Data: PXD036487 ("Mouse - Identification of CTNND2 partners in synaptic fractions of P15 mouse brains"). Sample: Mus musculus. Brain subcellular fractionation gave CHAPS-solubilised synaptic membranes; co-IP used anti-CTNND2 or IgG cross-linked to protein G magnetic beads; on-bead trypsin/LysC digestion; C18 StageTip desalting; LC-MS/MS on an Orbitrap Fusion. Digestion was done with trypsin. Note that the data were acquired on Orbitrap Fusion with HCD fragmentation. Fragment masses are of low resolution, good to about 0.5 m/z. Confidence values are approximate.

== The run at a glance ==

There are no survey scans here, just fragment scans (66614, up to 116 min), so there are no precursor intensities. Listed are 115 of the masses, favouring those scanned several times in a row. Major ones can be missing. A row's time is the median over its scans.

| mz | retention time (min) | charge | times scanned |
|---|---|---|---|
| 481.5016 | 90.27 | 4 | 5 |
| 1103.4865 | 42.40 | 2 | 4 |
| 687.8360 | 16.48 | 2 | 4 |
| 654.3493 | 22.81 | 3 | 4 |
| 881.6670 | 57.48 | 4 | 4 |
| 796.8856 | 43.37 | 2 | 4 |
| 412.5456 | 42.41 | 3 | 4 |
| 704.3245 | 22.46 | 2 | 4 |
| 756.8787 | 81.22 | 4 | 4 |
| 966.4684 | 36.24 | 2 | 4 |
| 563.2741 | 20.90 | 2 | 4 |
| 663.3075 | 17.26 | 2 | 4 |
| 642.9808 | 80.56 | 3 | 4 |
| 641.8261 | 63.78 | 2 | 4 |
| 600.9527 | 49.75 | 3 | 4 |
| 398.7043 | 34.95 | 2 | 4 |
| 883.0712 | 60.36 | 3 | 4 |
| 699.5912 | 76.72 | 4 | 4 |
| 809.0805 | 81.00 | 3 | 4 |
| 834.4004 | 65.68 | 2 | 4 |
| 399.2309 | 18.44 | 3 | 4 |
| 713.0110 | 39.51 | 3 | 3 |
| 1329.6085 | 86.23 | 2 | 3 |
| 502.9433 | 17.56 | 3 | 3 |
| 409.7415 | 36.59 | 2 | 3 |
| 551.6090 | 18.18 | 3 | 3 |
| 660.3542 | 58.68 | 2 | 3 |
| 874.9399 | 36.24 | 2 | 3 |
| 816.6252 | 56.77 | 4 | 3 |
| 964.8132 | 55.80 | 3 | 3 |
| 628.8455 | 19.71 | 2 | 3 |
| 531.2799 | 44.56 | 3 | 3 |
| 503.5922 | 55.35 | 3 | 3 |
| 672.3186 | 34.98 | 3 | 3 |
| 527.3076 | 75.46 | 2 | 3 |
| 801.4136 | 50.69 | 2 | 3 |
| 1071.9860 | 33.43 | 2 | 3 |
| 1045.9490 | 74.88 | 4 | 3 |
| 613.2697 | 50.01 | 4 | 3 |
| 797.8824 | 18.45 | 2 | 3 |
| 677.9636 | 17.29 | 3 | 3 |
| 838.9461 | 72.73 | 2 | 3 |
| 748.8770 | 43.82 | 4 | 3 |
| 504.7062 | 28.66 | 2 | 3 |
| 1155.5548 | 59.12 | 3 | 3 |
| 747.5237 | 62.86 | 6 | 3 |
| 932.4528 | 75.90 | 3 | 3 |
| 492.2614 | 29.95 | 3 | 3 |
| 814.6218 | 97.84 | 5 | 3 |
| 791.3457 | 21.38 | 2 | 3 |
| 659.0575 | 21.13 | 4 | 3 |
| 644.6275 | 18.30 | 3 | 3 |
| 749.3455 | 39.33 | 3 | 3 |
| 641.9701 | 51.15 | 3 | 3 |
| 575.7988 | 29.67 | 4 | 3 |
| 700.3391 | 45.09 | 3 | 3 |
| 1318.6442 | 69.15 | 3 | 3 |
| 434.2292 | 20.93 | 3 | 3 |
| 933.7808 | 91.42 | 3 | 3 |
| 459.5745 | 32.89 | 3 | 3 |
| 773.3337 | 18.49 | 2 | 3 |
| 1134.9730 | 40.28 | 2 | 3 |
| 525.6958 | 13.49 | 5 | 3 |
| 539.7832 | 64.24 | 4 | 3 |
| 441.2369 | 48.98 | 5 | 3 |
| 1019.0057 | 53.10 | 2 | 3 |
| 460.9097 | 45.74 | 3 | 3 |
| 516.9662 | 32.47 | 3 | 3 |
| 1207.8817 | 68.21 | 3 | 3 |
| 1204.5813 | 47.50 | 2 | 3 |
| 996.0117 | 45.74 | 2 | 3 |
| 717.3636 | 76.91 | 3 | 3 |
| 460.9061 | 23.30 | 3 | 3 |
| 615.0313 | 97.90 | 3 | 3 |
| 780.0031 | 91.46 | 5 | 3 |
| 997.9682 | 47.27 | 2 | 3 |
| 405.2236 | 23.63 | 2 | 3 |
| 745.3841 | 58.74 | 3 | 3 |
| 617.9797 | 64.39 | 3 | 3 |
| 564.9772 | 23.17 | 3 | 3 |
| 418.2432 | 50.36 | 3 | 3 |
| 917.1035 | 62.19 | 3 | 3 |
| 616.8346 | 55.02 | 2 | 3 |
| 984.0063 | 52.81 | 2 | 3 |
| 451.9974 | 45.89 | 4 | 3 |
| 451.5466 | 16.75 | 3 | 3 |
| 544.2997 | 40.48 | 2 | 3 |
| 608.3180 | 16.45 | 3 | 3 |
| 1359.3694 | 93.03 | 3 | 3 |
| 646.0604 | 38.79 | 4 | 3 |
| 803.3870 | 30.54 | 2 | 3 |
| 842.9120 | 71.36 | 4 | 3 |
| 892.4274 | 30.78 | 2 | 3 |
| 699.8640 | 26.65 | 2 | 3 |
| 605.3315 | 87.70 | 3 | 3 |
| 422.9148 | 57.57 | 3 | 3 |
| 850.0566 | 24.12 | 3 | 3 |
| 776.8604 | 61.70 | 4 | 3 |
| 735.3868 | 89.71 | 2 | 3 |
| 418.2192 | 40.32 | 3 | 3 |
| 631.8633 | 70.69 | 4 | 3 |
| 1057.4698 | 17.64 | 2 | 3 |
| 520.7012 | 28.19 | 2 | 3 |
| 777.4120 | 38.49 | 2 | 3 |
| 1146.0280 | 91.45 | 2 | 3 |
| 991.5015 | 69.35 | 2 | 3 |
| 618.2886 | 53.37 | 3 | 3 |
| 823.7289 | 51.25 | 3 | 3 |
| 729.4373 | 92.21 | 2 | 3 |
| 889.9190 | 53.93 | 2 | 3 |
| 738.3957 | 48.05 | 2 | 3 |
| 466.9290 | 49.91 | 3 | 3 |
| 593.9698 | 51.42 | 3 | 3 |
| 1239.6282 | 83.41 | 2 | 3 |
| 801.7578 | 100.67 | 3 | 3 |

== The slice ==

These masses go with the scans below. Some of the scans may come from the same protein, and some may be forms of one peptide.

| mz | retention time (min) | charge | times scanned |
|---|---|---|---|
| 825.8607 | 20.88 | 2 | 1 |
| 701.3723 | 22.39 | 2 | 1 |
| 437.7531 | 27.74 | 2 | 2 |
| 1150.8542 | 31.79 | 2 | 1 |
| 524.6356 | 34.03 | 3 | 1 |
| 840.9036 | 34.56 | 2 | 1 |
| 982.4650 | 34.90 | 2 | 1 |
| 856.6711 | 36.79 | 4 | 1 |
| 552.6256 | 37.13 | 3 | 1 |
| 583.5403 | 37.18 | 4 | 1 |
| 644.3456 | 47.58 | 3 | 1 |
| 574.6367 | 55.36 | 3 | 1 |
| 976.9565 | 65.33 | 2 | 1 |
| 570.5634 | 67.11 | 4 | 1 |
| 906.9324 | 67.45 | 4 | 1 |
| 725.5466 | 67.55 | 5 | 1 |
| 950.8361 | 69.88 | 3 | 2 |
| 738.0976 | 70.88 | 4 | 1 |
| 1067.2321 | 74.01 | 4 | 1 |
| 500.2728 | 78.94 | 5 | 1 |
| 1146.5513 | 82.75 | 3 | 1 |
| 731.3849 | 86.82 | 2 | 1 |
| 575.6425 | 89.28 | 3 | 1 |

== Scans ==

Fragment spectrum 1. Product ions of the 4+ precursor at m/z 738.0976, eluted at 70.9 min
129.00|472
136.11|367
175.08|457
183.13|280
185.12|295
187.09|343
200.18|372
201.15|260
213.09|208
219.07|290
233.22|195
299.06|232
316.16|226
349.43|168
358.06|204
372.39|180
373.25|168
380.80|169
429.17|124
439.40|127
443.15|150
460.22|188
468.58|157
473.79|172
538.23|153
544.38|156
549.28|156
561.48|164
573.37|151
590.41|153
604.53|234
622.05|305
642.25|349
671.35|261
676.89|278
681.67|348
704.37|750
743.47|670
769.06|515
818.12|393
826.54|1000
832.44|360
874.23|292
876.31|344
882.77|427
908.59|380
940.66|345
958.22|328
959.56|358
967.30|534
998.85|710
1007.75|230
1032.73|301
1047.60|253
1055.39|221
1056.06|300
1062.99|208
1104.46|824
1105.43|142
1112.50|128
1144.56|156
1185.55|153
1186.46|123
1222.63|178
Peak assignments: 175.08 is y1 +R, 604.53 is y10++, 769.06 is y13++ +ESL, 826.54 is y14++ +D, 882.77 is y15++ +L, 940.66 is y16++ +D, 1055.39 is y18++ +DD, 1104.46 is y19++ +P, 187.09 is b3++ +TDR, 642.25 is b6 +TPA, 743.47 is b7 +T, 372.39 is b7++, 1185.55 is b11, 1007.75 is b19++, 460.22 is y3-H2O, 573.37 is y4-H2O, 1062.99 is b20-H2O++, 704.37 is y12++ or y18+++, 1186.46 is b11 iso1
Candidate: TDRTPATPDDDLDESLAAEESELRFR
Confidence: secure
Source protein: Janus kinase and microtubule interacting protein 2 (Jakmip2, D3YXK0)

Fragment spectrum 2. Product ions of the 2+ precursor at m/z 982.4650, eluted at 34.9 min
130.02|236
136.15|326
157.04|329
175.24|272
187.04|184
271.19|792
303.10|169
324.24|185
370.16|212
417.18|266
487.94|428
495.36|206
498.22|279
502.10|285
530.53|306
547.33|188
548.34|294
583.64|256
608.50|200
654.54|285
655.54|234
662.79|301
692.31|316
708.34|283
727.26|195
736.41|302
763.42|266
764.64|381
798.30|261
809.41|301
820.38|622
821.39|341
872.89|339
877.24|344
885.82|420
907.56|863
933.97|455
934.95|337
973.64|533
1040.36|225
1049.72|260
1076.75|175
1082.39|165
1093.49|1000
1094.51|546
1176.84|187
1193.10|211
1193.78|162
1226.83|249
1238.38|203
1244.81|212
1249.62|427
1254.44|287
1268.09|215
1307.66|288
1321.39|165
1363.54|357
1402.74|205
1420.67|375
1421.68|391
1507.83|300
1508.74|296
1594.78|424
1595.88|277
Peak assignments: 175.24 is y1 +R, 303.10 is y2 +Q, 548.34 is y5 +TGS, 692.31 is y7 +GS, 763.42 is y8 +A, 820.38 is y9 +G, 907.56 is y10 +S, 1093.49 is y11 +W, 547.33 is y11++, 1249.62 is y13 +GV, 1363.54 is y15 +GG, 1420.67 is y16 +G, 1507.83 is y17 +S, 1594.78 is y18 +S, 271.19 is b3 +VNG, 370.16 is b4 +V, 157.04 is y1-H2O, 1402.74 is y16-H2O, 973.64 is precursor-H2O++, 821.39 is y9 iso1, 1094.51 is y11 iso1, 1421.68 is y16 iso1, 1508.74 is y17 iso1, 1595.88 is y18 iso1
Candidate: VNGVSSGGGGVWSGAGSTGSQR
Confidence: secure
Source protein: Myotubularin-related protein 10 (Mtmr10, Q7TPM9)

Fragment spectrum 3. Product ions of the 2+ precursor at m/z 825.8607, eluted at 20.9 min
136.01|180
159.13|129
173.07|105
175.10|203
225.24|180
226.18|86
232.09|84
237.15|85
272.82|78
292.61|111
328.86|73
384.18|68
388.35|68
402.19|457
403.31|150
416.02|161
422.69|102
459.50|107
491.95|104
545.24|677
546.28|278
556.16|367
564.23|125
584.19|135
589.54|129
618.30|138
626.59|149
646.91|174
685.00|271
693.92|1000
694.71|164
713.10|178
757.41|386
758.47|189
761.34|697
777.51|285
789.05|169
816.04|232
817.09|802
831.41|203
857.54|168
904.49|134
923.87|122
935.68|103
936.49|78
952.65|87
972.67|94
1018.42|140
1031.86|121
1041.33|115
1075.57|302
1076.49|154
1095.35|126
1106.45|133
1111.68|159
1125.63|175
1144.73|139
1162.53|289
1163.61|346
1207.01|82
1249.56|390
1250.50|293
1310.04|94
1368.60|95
Peak assignments: 175.10 is y1 +R, 545.24 is y5, 757.41 is y7 +PD, 904.49 is y8 +F, 1018.42 is y10 +GG, 1075.57 is y11 +G, 1162.53 is y12 +S, 1249.56 is y13 +S, 693.92 is y14++ +H, 402.19 is b3 +TYH, 1106.45 is b11, 1163.61 is b12 +G, 1368.60 is y14-H2O, 685.00 is y14-H2O++, 384.18 is b3-H2O, 237.15 is a2, 817.09 is precursor-H2O++, 136.01 is Y immonium, 403.31 is b3 iso1, 546.28 is y5 iso1, 758.47 is y7 iso1, 1076.49 is y11 iso1, 1250.50 is y13 iso1
Candidate: TYHSSGGGFPDGPESR
Confidence: secure
Source protein: Splicing regulator ARVCF (Arvcf, P98203)

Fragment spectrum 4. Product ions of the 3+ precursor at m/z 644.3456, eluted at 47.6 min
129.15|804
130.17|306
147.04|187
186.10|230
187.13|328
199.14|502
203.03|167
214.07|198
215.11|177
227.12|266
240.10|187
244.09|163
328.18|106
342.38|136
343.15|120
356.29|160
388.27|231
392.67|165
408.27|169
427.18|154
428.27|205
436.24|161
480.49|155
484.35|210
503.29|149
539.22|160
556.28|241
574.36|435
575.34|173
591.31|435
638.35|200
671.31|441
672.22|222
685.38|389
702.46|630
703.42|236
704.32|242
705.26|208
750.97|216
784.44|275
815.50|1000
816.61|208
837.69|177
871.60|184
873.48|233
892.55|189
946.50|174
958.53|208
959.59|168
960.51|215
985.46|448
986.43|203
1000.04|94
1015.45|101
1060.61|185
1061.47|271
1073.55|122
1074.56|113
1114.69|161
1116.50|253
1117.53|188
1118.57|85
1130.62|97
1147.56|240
Peak assignments: 147.04 is y1 +K, 388.27 is y3 +KI, 503.29 is y4 +D, 574.36 is y5 +A, 702.46 is y6 +Q, 815.50 is y7 +I, 408.27 is y7++, 946.50 is y8 +M, 1060.61 is y9 +N, 1147.56 is y10 +S, 356.29 is b3 +KQV, 671.31 is b6 +DEA, 784.44 is b7 +L, 392.67 is b7++, 436.24 is b8++ +S, 985.46 is b9 +N, 1116.50 is b10 +M, 556.28 is y5-H2O, 685.38 is y6-NH3, 240.10 is b2-NH3, 427.18 is b8-H2O++, 484.35 is b9-H2O++, 328.18 is a3, 129.15 is b2++ or y1-H2O, 638.35 is precursor-H2O+++, 575.34 is y5 iso1, 672.22 is b6 iso1, 703.42 is y6 iso1, 816.61 is y7 iso1, 986.43 is b9 iso1, 1117.53 is b10 iso1
Candidate: KQVDEALSNMIQADKIK
Confidence: secure
Source protein: Janus kinase and microtubule interacting protein 2 (Jakmip2, D3YXK0)

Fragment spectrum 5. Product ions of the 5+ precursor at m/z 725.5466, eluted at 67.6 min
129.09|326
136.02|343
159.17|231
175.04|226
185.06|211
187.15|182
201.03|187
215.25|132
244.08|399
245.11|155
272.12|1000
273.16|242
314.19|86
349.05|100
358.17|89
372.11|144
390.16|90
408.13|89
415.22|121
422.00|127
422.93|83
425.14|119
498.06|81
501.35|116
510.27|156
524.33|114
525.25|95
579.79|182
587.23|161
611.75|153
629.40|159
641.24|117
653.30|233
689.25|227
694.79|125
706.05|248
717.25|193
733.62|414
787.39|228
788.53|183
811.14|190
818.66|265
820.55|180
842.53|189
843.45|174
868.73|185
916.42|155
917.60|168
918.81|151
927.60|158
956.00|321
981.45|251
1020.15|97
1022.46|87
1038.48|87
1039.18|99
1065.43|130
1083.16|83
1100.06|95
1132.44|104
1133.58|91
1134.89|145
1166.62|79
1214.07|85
Peak assignments: 510.27 is y4, 641.24 is y5 +M, 916.42 is y8 +TSS, 1132.44 is y10 +SE, 818.66 is b15++, 175.04 is y1 or b2, 733.62 is b13++ or y13++, 136.02 is Y immonium, 1133.58 is y10 iso1
Candidate: SSKPIKRPVLDPFIGYDEDSMDSETSSMTSFR as its M+1 isotope
Confidence: probable
Source protein: Janus kinase and microtubule interacting protein 2 (Jakmip2, D3YXK0)

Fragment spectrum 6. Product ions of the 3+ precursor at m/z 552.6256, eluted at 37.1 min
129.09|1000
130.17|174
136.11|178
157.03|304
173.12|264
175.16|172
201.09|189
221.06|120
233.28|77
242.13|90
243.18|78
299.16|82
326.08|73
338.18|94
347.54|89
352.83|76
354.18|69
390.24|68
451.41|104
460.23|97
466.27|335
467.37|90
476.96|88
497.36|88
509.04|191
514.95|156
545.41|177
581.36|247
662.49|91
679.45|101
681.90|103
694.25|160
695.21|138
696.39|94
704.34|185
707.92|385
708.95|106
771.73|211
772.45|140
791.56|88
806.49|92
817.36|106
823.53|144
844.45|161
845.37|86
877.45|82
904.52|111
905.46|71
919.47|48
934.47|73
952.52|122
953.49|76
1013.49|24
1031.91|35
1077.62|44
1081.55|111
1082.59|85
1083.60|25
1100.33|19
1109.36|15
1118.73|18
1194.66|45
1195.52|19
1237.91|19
Peak assignments: 466.27 is y3 +YRK, 581.36 is y4 +D, 823.53 is y6 +EL, 952.52 is y7 +E, 476.96 is y7++, 1081.55 is y8 +E, 1194.66 is y9 +L, 679.45 is y10++ +Y, 707.92 is y11++ +G, 242.13 is b2 +IK, 299.16 is b3 +G, 704.34 is b6 +YLE, 352.83 is b6++, 129.09 is y1-H2O, 136.11 is Y immonium, 467.37 is y3 iso1, 953.49 is y7 iso1, 1082.59 is y8 iso1, 1195.52 is y9 iso1
Candidate: IKGYLEEELDYRK
Confidence: secure
Source protein: Janus kinase and microtubule interacting protein 2 (Jakmip2, D3YXK0)

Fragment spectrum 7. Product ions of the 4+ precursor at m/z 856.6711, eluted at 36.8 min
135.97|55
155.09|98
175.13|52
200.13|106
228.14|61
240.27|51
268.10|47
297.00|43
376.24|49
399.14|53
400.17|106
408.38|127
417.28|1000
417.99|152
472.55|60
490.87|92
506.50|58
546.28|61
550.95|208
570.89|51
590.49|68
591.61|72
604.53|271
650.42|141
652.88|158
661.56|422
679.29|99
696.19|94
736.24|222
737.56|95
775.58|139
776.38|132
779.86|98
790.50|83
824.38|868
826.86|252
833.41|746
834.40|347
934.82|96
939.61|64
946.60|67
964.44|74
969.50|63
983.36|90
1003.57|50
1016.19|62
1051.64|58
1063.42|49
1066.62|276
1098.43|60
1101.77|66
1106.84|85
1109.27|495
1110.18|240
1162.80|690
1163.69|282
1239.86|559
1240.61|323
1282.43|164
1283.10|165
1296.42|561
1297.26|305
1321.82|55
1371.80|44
Peak assignments: 175.13 is y1 +R, 679.29 is y6, 736.24 is y7 +G, 833.41 is y8 +P, 417.28 is y8++, 946.60 is y9 +I, 1003.57 is y10 +G, 550.95 is y11++ +P, 779.86 is y15++, 1109.27 is y21++, 1066.62 is y29+++, 228.14 is b2 +NL, 604.53 is b10++, 652.88 is b11++ +P, 1162.80 is b20++, 775.58 is b20+++, 1239.86 is b22++ +PG, 826.86 is b22+++, 1296.42 is b23++ +I, 1051.64 is y20-H2O++, 200.13 is a2, 135.97 is Y immonium, 834.40 is y8 iso1
Candidate: NLSYHVHKEVPGADRYQEAEPGIPGSTTSQR
Confidence: secure
Source protein: Splicing regulator ARVCF (Arvcf, P98203)

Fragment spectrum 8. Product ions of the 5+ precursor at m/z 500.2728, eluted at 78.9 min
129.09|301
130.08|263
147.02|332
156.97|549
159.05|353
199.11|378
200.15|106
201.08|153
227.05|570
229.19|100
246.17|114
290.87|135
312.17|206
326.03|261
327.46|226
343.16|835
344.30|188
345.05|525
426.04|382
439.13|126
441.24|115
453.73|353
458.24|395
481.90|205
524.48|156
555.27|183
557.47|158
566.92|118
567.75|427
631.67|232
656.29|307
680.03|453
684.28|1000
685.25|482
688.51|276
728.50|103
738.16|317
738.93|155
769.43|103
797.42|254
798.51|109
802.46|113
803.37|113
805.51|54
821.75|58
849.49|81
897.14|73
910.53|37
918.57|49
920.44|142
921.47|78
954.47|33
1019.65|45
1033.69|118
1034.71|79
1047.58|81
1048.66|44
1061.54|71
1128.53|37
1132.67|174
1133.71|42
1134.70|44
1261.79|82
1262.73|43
Peak assignments: 147.02 is y1 +K, 246.17 is y2 +V, 631.67 is y11++, 688.51 is y12++ +L, 738.16 is y13++ +V, 802.46 is y14++ +E, 567.75 is y15+++ +P, 555.27 is b4, 684.28 is b5 +E, 797.42 is b6 +L, 129.09 is y1-H2O, 656.29 is a5, 343.16 is y3 or b2, 441.24 is y4-NH3 or b3-NH3, 458.24 is y4 or b3, 159.05 is W immonium, 685.25 is b5 iso1, 798.51 is b6 iso1
Candidate: WRDPELPEVLAMLRHPVDPVK
Confidence: secure
Source protein: Splicing regulator ARVCF (Arvcf, P98203)

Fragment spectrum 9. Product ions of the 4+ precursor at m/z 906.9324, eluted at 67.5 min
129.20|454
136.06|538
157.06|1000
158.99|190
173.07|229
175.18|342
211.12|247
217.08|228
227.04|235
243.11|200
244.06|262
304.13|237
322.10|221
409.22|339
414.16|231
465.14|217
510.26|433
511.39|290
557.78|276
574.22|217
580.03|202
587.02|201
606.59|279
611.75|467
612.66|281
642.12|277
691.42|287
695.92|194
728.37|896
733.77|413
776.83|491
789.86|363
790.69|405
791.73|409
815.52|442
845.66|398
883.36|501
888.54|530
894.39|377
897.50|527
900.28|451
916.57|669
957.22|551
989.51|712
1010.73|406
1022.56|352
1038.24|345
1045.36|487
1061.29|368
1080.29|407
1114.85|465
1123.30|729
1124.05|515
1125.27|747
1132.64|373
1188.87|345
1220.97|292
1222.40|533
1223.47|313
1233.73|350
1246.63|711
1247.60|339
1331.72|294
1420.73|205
Peak assignments: 322.10 is y2 +FR, 409.22 is y3 +S, 510.26 is y4 +T, 728.37 is y6 +SM, 815.52 is y7 +S, 916.57 is y8 +T, 1045.36 is y9 +E, 1132.64 is y10 +S, 894.39 is b8, 900.28 is b16++, 1123.30 is b20++, 1188.87 is b21++ +M, 304.13 is y2-H2O, 157.06 is y1-H2O or b2-H2O, 175.18 is y1 or b2, 733.77 is b13++ or y13++, 136.06 is Y immonium
Candidate: SSKPIKRPVLDPFIGYDEDSMDSETSSMTSFR as its M+2 isotope
Confidence: secure
Source protein: Janus kinase and microtubule interacting protein 2 (Jakmip2, D3YXK0)

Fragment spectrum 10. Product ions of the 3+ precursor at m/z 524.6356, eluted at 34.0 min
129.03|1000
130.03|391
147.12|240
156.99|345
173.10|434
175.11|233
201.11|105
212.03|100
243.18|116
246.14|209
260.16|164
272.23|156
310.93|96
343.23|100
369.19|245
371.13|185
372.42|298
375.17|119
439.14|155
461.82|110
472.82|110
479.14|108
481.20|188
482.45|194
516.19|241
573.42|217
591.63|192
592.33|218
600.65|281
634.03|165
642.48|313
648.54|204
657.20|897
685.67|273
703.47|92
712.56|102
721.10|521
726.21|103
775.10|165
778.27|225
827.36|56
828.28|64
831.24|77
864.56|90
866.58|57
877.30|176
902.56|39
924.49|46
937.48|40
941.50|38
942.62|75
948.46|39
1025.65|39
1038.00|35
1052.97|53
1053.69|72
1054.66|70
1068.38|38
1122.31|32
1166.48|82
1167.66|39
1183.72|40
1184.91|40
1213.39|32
Peak assignments: 147.12 is y1 +K, 942.62 is y8, 1183.72 is y10 +LQ, 592.33 is y10++, 721.10 is y12++ +KE, 481.20 is y12+++, 479.14 is b8++, 600.65 is b10++ +EN, 129.03 is y1-H2O, 924.49 is y8-H2O, 1053.69 is y9-NH3, 371.13 is b3-H2O, 243.18 is y2-NH3 or b2-NH3, 260.16 is y2 or b2, 657.20 is y11++ or b11++
Candidate: MKELQAVRENLIK
Confidence: secure
Source protein: Janus kinase and microtubule interacting protein 2 (Jakmip2, D3YXK0)

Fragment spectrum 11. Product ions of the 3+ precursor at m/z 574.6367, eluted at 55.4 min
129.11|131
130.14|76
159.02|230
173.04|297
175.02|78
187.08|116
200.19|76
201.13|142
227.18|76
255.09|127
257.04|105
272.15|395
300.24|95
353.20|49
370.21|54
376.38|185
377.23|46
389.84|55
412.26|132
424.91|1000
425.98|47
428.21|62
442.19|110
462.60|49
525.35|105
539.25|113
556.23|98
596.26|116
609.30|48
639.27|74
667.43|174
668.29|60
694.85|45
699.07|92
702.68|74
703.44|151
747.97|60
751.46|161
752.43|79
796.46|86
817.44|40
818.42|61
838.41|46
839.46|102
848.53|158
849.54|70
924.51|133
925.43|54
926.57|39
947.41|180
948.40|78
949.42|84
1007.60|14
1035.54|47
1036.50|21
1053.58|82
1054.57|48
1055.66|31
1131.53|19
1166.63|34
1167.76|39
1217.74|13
Peak assignments: 412.26 is y3 +HQK, 525.35 is y4 +L, 596.26 is y5 +A, 667.43 is y6 +A, 796.46 is y7 +E, 924.51 is y9 +GA, 1053.58 is y10 +E, 1166.63 is y11 +I, 300.24 is b2 +WI, 428.21 is b3 +Q, 556.23 is b4 +Q, 129.11 is y1-H2O, 1035.54 is y10-H2O, 539.25 is b4-NH3, 838.41 is b7-NH3, 272.15 is a2, 159.02 is W immonium, 668.29 is y6 iso1, 925.43 is y9 iso1, 1054.57 is y10 iso1
Candidate: WIQQIEGAEAALHQK
Confidence: secure
Source protein: Janus kinase and microtubule interacting protein 2 (Jakmip2, D3YXK0)

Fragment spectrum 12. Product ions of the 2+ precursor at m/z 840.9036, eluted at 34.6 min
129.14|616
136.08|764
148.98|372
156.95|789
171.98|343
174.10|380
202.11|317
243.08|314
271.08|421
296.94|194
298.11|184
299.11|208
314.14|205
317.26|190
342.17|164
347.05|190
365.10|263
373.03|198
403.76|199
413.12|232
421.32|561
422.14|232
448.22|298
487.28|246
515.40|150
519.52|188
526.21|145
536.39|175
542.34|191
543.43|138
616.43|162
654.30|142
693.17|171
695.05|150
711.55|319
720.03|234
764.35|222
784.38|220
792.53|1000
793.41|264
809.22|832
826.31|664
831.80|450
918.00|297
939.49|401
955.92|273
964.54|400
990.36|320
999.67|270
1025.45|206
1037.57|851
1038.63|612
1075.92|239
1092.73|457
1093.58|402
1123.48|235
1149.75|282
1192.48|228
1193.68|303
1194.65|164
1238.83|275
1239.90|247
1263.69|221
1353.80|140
Peak assignments: 365.10 is y3 +MSK, 764.35 is y6 +NRE, 964.54 is y8 +AE, 1192.48 is y10 +VE, 1263.69 is y11 +A, 171.98 is b2 +GN, 271.08 is b3 +V, 129.14 is y1-H2O, 243.08 is a3, 831.80 is precursor-H2O++
Candidate: GNVFAVEAENREMSK
Confidence: probable
Source protein: 3'-5' RNA helicase YTHDC2 (Ythdc2, B2RR83)

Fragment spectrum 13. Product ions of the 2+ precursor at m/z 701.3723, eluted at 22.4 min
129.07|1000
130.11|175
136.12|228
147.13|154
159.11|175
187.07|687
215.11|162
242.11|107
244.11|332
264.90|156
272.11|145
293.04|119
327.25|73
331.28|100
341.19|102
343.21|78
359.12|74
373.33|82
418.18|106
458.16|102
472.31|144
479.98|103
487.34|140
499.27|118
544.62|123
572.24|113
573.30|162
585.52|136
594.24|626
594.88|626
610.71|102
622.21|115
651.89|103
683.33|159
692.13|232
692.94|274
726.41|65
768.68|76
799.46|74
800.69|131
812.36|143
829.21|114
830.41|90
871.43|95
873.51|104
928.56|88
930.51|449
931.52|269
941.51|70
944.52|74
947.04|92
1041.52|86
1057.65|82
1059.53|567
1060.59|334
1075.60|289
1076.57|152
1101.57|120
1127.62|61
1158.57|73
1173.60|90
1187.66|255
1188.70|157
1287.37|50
Peak assignments: 147.13 is y1 +K, 244.11 is y2 +P, 331.28 is y3 +S, 418.18 is y4 +S, 930.51 is y8, 1059.53 is y9 +E, 1187.66 is y10 +K, 594.24 is y10++, 215.11 is b2 +TL, 343.21 is b3 +K, 472.31 is b4 +E, 573.30 is b5 +T, 1158.57 is b10, 129.07 is y1-H2O, 1041.52 is y9-H2O, 187.07 is a2, 683.33 is y6-H2O or b6-H2O, 159.11 is W immonium, 931.52 is y8 iso1, 1060.59 is y9 iso1, 1188.70 is y10 iso1
Candidate: TLKETQPWSSPK
Confidence: secure
Source protein: Neurofibromin (Nf1, Q04690)

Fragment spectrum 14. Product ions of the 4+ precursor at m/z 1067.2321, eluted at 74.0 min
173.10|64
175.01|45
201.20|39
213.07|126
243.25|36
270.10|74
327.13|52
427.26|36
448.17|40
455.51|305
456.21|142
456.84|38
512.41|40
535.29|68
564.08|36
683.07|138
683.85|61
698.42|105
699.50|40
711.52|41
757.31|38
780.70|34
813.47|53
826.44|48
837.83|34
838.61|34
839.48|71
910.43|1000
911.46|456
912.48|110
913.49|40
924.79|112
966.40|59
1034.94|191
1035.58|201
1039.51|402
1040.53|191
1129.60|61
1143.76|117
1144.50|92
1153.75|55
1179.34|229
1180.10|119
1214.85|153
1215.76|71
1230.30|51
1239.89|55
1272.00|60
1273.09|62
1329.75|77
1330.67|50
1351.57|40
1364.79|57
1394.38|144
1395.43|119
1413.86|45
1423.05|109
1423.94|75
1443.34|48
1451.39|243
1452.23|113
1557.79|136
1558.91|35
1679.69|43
Peak assignments: 175.01 is y1 +R, 448.17 is y4 +TAT, 535.29 is y5 +S, 698.42 is y6 +Y, 813.47 is y7 +D, 1364.79 is y12, 683.07 is y12++, 201.20 is b2 +SL, 427.26 is b4 +PE, 839.48 is b7 +HFQ, 1143.76 is b20++, 1179.34 is b21++ +A, 1214.85 is b22++ +A, 1329.75 is b24++ +DD, 1394.38 is b25++ +E, 1423.05 is b26++ +G, 1451.39 is b27++ +G, 173.10 is a2, 455.51 is b8++ or y8++, 910.43 is y8 or b8, 1039.51 is y9 or b9, 699.50 is y6 iso1
Candidate: SLPEHFQAEPYGLEDDTRSLAADDEGGPDLEPDYSTATR as its M+1 isotope
Confidence: uncertain
Competing matches: SLPEHFQ[Deamidated]AEPYGLEDDTRSLAADDEGGPDLEPDYSTATR (outside chance)
Source protein: Splicing regulator ARVCF (Arvcf, P98203), if the peptide is right

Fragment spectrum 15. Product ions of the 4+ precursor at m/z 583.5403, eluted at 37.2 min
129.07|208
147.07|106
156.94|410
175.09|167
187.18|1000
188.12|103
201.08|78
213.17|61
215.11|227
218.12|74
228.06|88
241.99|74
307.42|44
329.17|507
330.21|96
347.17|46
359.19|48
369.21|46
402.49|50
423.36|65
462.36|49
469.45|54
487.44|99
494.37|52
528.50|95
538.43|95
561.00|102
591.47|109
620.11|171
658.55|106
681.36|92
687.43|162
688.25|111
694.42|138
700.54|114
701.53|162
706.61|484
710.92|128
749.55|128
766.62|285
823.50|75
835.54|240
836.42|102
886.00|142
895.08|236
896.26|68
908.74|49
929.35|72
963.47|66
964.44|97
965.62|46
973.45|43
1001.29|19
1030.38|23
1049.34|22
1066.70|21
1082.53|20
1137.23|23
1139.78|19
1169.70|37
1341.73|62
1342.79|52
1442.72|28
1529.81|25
Peak assignments: 175.09 is y1 +R, 329.17 is y3 +PG, 462.36 is y8++, 749.55 is y13++, 538.43 is y14+++ +D, 835.54 is y15++ +G, 886.00 is y16++ +T, 929.35 is y17++ +S, 620.11 is y17+++, 658.55 is y18+++ +D, 1030.38 is y19++ +S, 687.43 is y19+++, 706.61 is y20+++ +G, 215.11 is b2 +TL, 359.19 is b4 +GS, 561.00 is b6 +DS, 156.94 is y1-H2O, 187.18 is a2
Candidate: TLGSDSTGDTSEKELLRPDPGR
Confidence: secure
Source protein: Splicing regulator ARVCF (Arvcf, P98203)

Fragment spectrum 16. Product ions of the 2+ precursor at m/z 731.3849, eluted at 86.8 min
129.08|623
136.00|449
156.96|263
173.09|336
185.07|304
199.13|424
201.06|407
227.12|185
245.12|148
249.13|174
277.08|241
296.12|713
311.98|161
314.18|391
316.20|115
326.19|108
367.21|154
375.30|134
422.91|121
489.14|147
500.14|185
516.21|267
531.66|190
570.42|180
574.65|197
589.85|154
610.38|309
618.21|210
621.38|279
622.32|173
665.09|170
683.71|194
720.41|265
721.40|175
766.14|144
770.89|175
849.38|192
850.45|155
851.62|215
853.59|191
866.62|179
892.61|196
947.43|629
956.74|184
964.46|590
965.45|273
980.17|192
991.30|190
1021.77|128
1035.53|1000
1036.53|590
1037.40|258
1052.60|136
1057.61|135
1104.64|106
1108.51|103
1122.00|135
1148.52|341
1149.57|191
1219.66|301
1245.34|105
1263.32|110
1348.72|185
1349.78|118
Peak assignments: 375.30 is y3 +LSR, 621.38 is y5 +DM, 720.41 is y6 +V, 849.38 is y7 +E, 964.46 is y8 +D, 1035.53 is y9 +A, 1148.52 is y10 +L, 1348.72 is y12 +SL, 201.06 is b2 +LS, 314.18 is b3 +L, 245.12 is y2-NH3, 947.43 is y8-NH3, 296.12 is b3-H2O, 173.09 is a2, 965.45 is y8 iso1, 1036.53 is y9 iso1, 1149.57 is y10 iso1, 1349.78 is y12 iso1
Candidate: LSLLADEVDMLSR
Confidence: secure
Source protein: Myotubularin-related protein 10 (Mtmr10, Q7TPM9)

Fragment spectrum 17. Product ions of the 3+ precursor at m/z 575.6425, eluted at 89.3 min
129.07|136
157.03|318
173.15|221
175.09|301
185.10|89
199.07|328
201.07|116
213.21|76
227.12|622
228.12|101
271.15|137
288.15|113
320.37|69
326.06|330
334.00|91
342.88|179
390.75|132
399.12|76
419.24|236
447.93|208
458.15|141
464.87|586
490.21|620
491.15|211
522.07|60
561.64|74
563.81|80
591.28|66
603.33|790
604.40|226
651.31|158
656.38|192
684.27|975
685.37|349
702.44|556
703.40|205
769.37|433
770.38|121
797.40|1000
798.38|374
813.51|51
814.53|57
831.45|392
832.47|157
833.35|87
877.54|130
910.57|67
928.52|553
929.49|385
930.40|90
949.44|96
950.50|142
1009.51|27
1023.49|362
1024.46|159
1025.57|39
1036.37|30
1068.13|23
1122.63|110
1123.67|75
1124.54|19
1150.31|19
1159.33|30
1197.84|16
Peak assignments: 175.09 is y1 +R, 288.15 is y2 +L, 419.24 is y3 +M, 490.21 is y4 +A, 603.33 is y5 +L, 702.44 is y6 +V, 831.45 is y7 +E, 928.52 is y8 +P, 464.87 is y8++, 458.15 is b3 +WRD, 684.27 is b5 +PE, 342.88 is b5++, 797.40 is b6 +L, 399.12 is b6++, 447.93 is b7++ +P, 1023.49 is b8 +E, 1122.63 is b9 +V, 561.64 is b9++, 157.03 is y1-H2O, 271.15 is y2-NH3, 813.51 is y7-H2O, 814.53 is y7-NH3, 910.57 is y8-H2O, 656.38 is a5, 491.15 is y4 iso1, 604.40 is y5 iso1, 685.37 is b5 iso1, 703.40 is y6 iso1, 798.38 is b6 iso1, 832.47 is y7 iso1, 929.49 is y8 iso1, 1024.46 is b8 iso1, 1123.67 is b9 iso1
Candidate: WRDPELPEVLAMLR
Confidence: secure
Source protein: Splicing regulator ARVCF (Arvcf, P98203)

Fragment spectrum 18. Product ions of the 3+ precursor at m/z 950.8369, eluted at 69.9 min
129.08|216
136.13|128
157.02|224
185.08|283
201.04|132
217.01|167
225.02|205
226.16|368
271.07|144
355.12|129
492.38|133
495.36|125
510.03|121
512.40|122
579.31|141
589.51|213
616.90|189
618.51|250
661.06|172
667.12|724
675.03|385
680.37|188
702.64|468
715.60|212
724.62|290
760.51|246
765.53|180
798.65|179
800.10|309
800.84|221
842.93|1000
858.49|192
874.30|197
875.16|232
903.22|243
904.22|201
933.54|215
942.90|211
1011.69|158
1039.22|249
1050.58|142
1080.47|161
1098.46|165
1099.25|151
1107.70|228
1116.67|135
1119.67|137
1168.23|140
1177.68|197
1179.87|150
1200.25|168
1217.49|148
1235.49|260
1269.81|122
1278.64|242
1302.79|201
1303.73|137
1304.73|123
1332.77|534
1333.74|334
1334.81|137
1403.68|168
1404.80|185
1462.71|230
Peak assignments: 492.38 is y4, 579.31 is y5 +S, 680.37 is y6 +T, 1050.58 is y10, 1107.70 is y11 +G, 1332.77 is y14 +PGA, 667.12 is y14++, 1403.68 is y15 +A, 702.64 is y15++, 217.01 is b2 +SE, 675.03 is b16++, 724.62 is b17++ +V, 129.08 is y1-H2O, 933.54 is y9-H2O, 715.60 is b17-H2O++, 618.51 is b15++ or y13++, 1217.49 is b15-H2O or y13-H2O, 1235.49 is b15 or y13, 1333.74 is y14 iso1, 1404.80 is y15 iso1
Candidate: SEPKPSGPGAGGGVGLVAPGAGVTAVTSPFTK
Confidence: probable
Source protein: Tau-tubulin kinase 1 (Ttbk1, Q6PCN3)

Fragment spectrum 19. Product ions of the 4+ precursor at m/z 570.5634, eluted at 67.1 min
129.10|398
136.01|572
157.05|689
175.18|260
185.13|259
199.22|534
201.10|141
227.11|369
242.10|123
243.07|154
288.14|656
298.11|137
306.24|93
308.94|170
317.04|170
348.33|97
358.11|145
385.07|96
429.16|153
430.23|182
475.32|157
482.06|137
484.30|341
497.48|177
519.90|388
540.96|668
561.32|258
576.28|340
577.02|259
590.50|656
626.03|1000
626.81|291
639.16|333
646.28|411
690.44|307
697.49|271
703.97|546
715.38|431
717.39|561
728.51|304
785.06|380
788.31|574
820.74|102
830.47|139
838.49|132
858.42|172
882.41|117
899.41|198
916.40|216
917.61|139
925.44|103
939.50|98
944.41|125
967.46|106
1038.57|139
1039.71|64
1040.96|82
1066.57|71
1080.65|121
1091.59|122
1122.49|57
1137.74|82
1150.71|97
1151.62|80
Peak assignments: 175.18 is y1 +R, 288.14 is y2 +L, 646.28 is y5 +NED, 717.39 is y6 +A, 788.31 is y7 +A, 916.40 is y8 +Q, 243.07 is b2 +NK, 429.16 is b4 +GE, 967.46 is b9, 484.30 is b9++, 1080.65 is b10 +I, 540.96 is b10++, 590.50 is b11++ +V, 626.03 is b12++ +A, 157.05 is y1-H2O, 899.41 is y8-NH3, 939.50 is a9 or b18++
Candidate: NKGEKPEALIVALQAANEDLR
Confidence: secure
Source protein: Janus kinase and microtubule interacting protein 2 (Jakmip2, D3YXK0)

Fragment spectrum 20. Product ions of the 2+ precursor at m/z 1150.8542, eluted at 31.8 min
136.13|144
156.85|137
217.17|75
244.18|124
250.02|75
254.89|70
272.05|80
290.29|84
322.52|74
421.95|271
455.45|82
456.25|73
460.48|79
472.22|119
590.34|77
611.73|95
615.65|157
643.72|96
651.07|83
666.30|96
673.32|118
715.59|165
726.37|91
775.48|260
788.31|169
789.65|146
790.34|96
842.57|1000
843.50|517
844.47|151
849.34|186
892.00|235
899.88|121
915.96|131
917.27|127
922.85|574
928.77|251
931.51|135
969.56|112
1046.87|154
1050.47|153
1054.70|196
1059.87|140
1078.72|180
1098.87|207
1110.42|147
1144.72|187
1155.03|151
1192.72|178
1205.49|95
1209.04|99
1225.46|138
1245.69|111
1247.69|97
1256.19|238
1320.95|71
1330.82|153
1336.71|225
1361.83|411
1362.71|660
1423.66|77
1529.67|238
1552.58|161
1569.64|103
Peak assignments: no ion series assigned
Candidate: not identified

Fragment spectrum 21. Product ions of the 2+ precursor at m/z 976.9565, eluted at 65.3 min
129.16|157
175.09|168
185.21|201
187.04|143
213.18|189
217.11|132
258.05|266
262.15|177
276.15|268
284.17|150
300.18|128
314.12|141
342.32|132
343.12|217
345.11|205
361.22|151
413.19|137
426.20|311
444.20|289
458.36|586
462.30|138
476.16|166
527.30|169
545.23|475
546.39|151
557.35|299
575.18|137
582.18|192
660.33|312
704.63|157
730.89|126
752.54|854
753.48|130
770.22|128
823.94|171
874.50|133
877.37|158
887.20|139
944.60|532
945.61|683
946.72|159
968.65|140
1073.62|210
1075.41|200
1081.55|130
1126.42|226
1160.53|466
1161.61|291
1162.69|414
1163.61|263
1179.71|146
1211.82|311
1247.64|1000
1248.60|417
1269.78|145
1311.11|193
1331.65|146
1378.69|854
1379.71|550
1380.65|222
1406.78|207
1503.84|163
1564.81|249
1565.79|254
Peak assignments: 175.09 is y1 +R, 262.15 is y2 +S, 458.36 is y4 +PV, 545.23 is y5 +S, 660.33 is y6 +D, 944.60 is y9 +GNI, 1073.62 is y10 +E, 1160.53 is y11 +S, 1247.64 is y12 +S, 1378.69 is y13 +M, 1564.81 is y15 +SV, 276.15 is b3 +GSM, 476.16 is b5 +IS, 527.30 is y5-H2O, 258.05 is b3-H2O, 557.35 is b6-H2O, 361.22 is y3 or a4, 546.39 is y5 iso1, 1161.61 is y11 iso1, 1248.60 is y12 iso1, 1379.71 is y13 iso1, 1565.79 is y15 iso1
Candidate: GSMISVMSSEGNIDSPVSR
Confidence: secure
Source protein: Neurofibromin (Nf1, Q04690)

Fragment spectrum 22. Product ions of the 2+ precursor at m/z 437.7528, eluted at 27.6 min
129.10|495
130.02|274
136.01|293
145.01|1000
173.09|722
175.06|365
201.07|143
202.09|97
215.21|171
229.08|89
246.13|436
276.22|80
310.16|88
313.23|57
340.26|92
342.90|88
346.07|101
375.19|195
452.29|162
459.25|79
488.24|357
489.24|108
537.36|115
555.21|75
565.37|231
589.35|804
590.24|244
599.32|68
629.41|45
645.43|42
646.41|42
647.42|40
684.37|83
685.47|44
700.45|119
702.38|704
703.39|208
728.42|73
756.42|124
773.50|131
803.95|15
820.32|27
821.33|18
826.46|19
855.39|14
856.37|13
Peak assignments: 175.06 is y1 +R, 246.13 is y2 +A, 375.19 is y3 +E, 488.24 is y4 +I, 589.35 is y5 +T, 702.38 is y6 +L, 773.50 is y7 +A, 173.09 is b2 +TA, 629.41 is b6, 700.45 is b7 +A, 229.08 is y2-NH3, 684.37 is y6-H2O, 756.42 is y7-NH3, 145.01 is a2, 489.24 is y4 iso1, 590.24 is y5 iso1, 703.39 is y6 iso1
Candidate: TALTIEAR
Confidence: secure
Source protein: Janus kinase and microtubule interacting protein 2 (Jakmip2, D3YXK0)

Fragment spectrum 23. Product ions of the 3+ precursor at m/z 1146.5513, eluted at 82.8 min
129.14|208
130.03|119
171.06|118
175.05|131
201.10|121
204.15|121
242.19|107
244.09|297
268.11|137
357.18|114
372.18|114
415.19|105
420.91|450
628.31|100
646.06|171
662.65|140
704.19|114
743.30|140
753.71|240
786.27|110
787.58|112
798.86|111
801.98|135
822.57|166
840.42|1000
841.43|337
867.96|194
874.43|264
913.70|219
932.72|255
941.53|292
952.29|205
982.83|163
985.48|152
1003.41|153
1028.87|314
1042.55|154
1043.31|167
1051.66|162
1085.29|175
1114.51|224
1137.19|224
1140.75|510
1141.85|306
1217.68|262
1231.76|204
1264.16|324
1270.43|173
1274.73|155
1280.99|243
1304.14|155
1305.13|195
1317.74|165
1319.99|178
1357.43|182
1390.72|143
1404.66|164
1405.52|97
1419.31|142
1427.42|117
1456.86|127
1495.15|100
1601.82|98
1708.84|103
Peak assignments: 175.05 is y1 +R, 743.30 is y6, 840.42 is y7 +P, 420.91 is y7++, 941.53 is y8 +T, 1028.87 is y9 +S, 1317.74 is y12 +TST, 1404.66 is y13 +S, 171.06 is b2 +GI, 242.19 is b3 +A, 1390.72 is b12, 867.96 is b16++, 628.31 is y5-H2O, 1601.82 is b15-H2O, 372.18 is y3-H2O or y6++, 841.43 is y7 iso1, 1405.52 is y13 iso1
Candidate: GIAENEAFDWEKAGTDALLSTSTSTPPQQNTR as its M+2 isotope
Confidence: probable
Source protein: Tau-tubulin kinase 1 (Ttbk1, Q6PCN3)

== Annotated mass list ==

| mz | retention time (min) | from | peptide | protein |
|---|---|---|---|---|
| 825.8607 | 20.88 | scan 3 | TYHSSGGGFPDGPESR | Arvcf |
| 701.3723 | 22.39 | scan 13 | TLKETQPWSSPK | Nf1 |
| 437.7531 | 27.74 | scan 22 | TALTIEAR | Jakmip2 |
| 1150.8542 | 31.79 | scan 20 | unlabelled | - |
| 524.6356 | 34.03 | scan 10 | MKELQAVRENLIK | Jakmip2 |
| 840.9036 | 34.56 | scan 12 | GNVFAVEAENREMSK | Ythdc2 |
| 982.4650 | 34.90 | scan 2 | VNGVSSGGGGVWSGAGSTGSQR | Mtmr10 |
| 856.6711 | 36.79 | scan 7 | NLSYHVHKEVPGADRYQEAEPGIPGSTTSQR | Arvcf |
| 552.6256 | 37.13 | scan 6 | IKGYLEEELDYRK | Jakmip2 |
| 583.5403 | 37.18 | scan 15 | TLGSDSTGDTSEKELLRPDPGR | Arvcf |
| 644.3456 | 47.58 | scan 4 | KQVDEALSNMIQADKIK | Jakmip2 |
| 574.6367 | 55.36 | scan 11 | WIQQIEGAEAALHQK | Jakmip2 |
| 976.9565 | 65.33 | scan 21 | GSMISVMSSEGNIDSPVSR | Nf1 |
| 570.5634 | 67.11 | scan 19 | NKGEKPEALIVALQAANEDLR | Jakmip2 |
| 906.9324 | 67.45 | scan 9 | SSKPIKRPVLDPFIGYDEDSMDSETSSMTSFR as its M+2 isotope | Jakmip2 |
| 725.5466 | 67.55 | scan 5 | SSKPIKRPVLDPFIGYDEDSMDSETSSMTSFR as its M+1 isotope | Jakmip2 |
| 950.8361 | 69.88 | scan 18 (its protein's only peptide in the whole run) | SEPKPSGPGAGGGVGLVAPGAGVTAVTSPFTK | Ttbk1 (rests on one peptide) |
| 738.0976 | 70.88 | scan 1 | TDRTPATPDDDLDESLAAEESELRFR | Jakmip2 |
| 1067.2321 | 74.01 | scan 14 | SLPEHFQAEPYGLEDDTRSLAADDEGGPDLEPDYSTATR as its M+1 isotope (only a guess) | Arvcf, if the peptide is right |
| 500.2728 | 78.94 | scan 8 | WRDPELPEVLAMLRHPVDPVK | Arvcf |
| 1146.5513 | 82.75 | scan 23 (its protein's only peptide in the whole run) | GIAENEAFDWEKAGTDALLSTSTSTPPQQNTR as its M+2 isotope | Ttbk1 (rests on one peptide) |
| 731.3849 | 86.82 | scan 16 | LSLLADEVDMLSR | Mtmr10 |
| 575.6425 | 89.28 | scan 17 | WRDPELPEVLAMLR | Arvcf |

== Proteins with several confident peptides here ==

- Scans 1, 4, 5, 6, 9, 10, 11, 19 and 22: 8 peptides of Janus kinase and microtubule interacting protein 2 (Jakmip2, D3YXK0). These scans cover residues 7-27, 82-94, 131-138, 164-180, 422-479, 666-680 and 694-706 of its 820 residues.
- Scans 2 and 16: 2 peptides of Myotubularin-related protein 10 (Mtmr10, Q7TPM9). These scans cover residues 192-213 and 678-690 of its 771 residues.
- Scans 3, 7, 8, 15 and 17: 5 peptides of Splicing regulator ARVCF (Arvcf, P98203). These scans cover residues 183-198, 357-377, 579-609 and 911-932 of its 962 residues. Scan 14 may belong here too.
- Scans 13 and 21: 2 peptides of Neurofibromin (Nf1, Q04690). These scans cover residues 877-895 and 2489-2500 of its 2841 residues.
- Scans 18 and 23: 2 peptides of Tau-tubulin kinase 1 (Ttbk1, Q6PCN3). These scans cover residues 301-332 and 887-918 of its 1308 residues.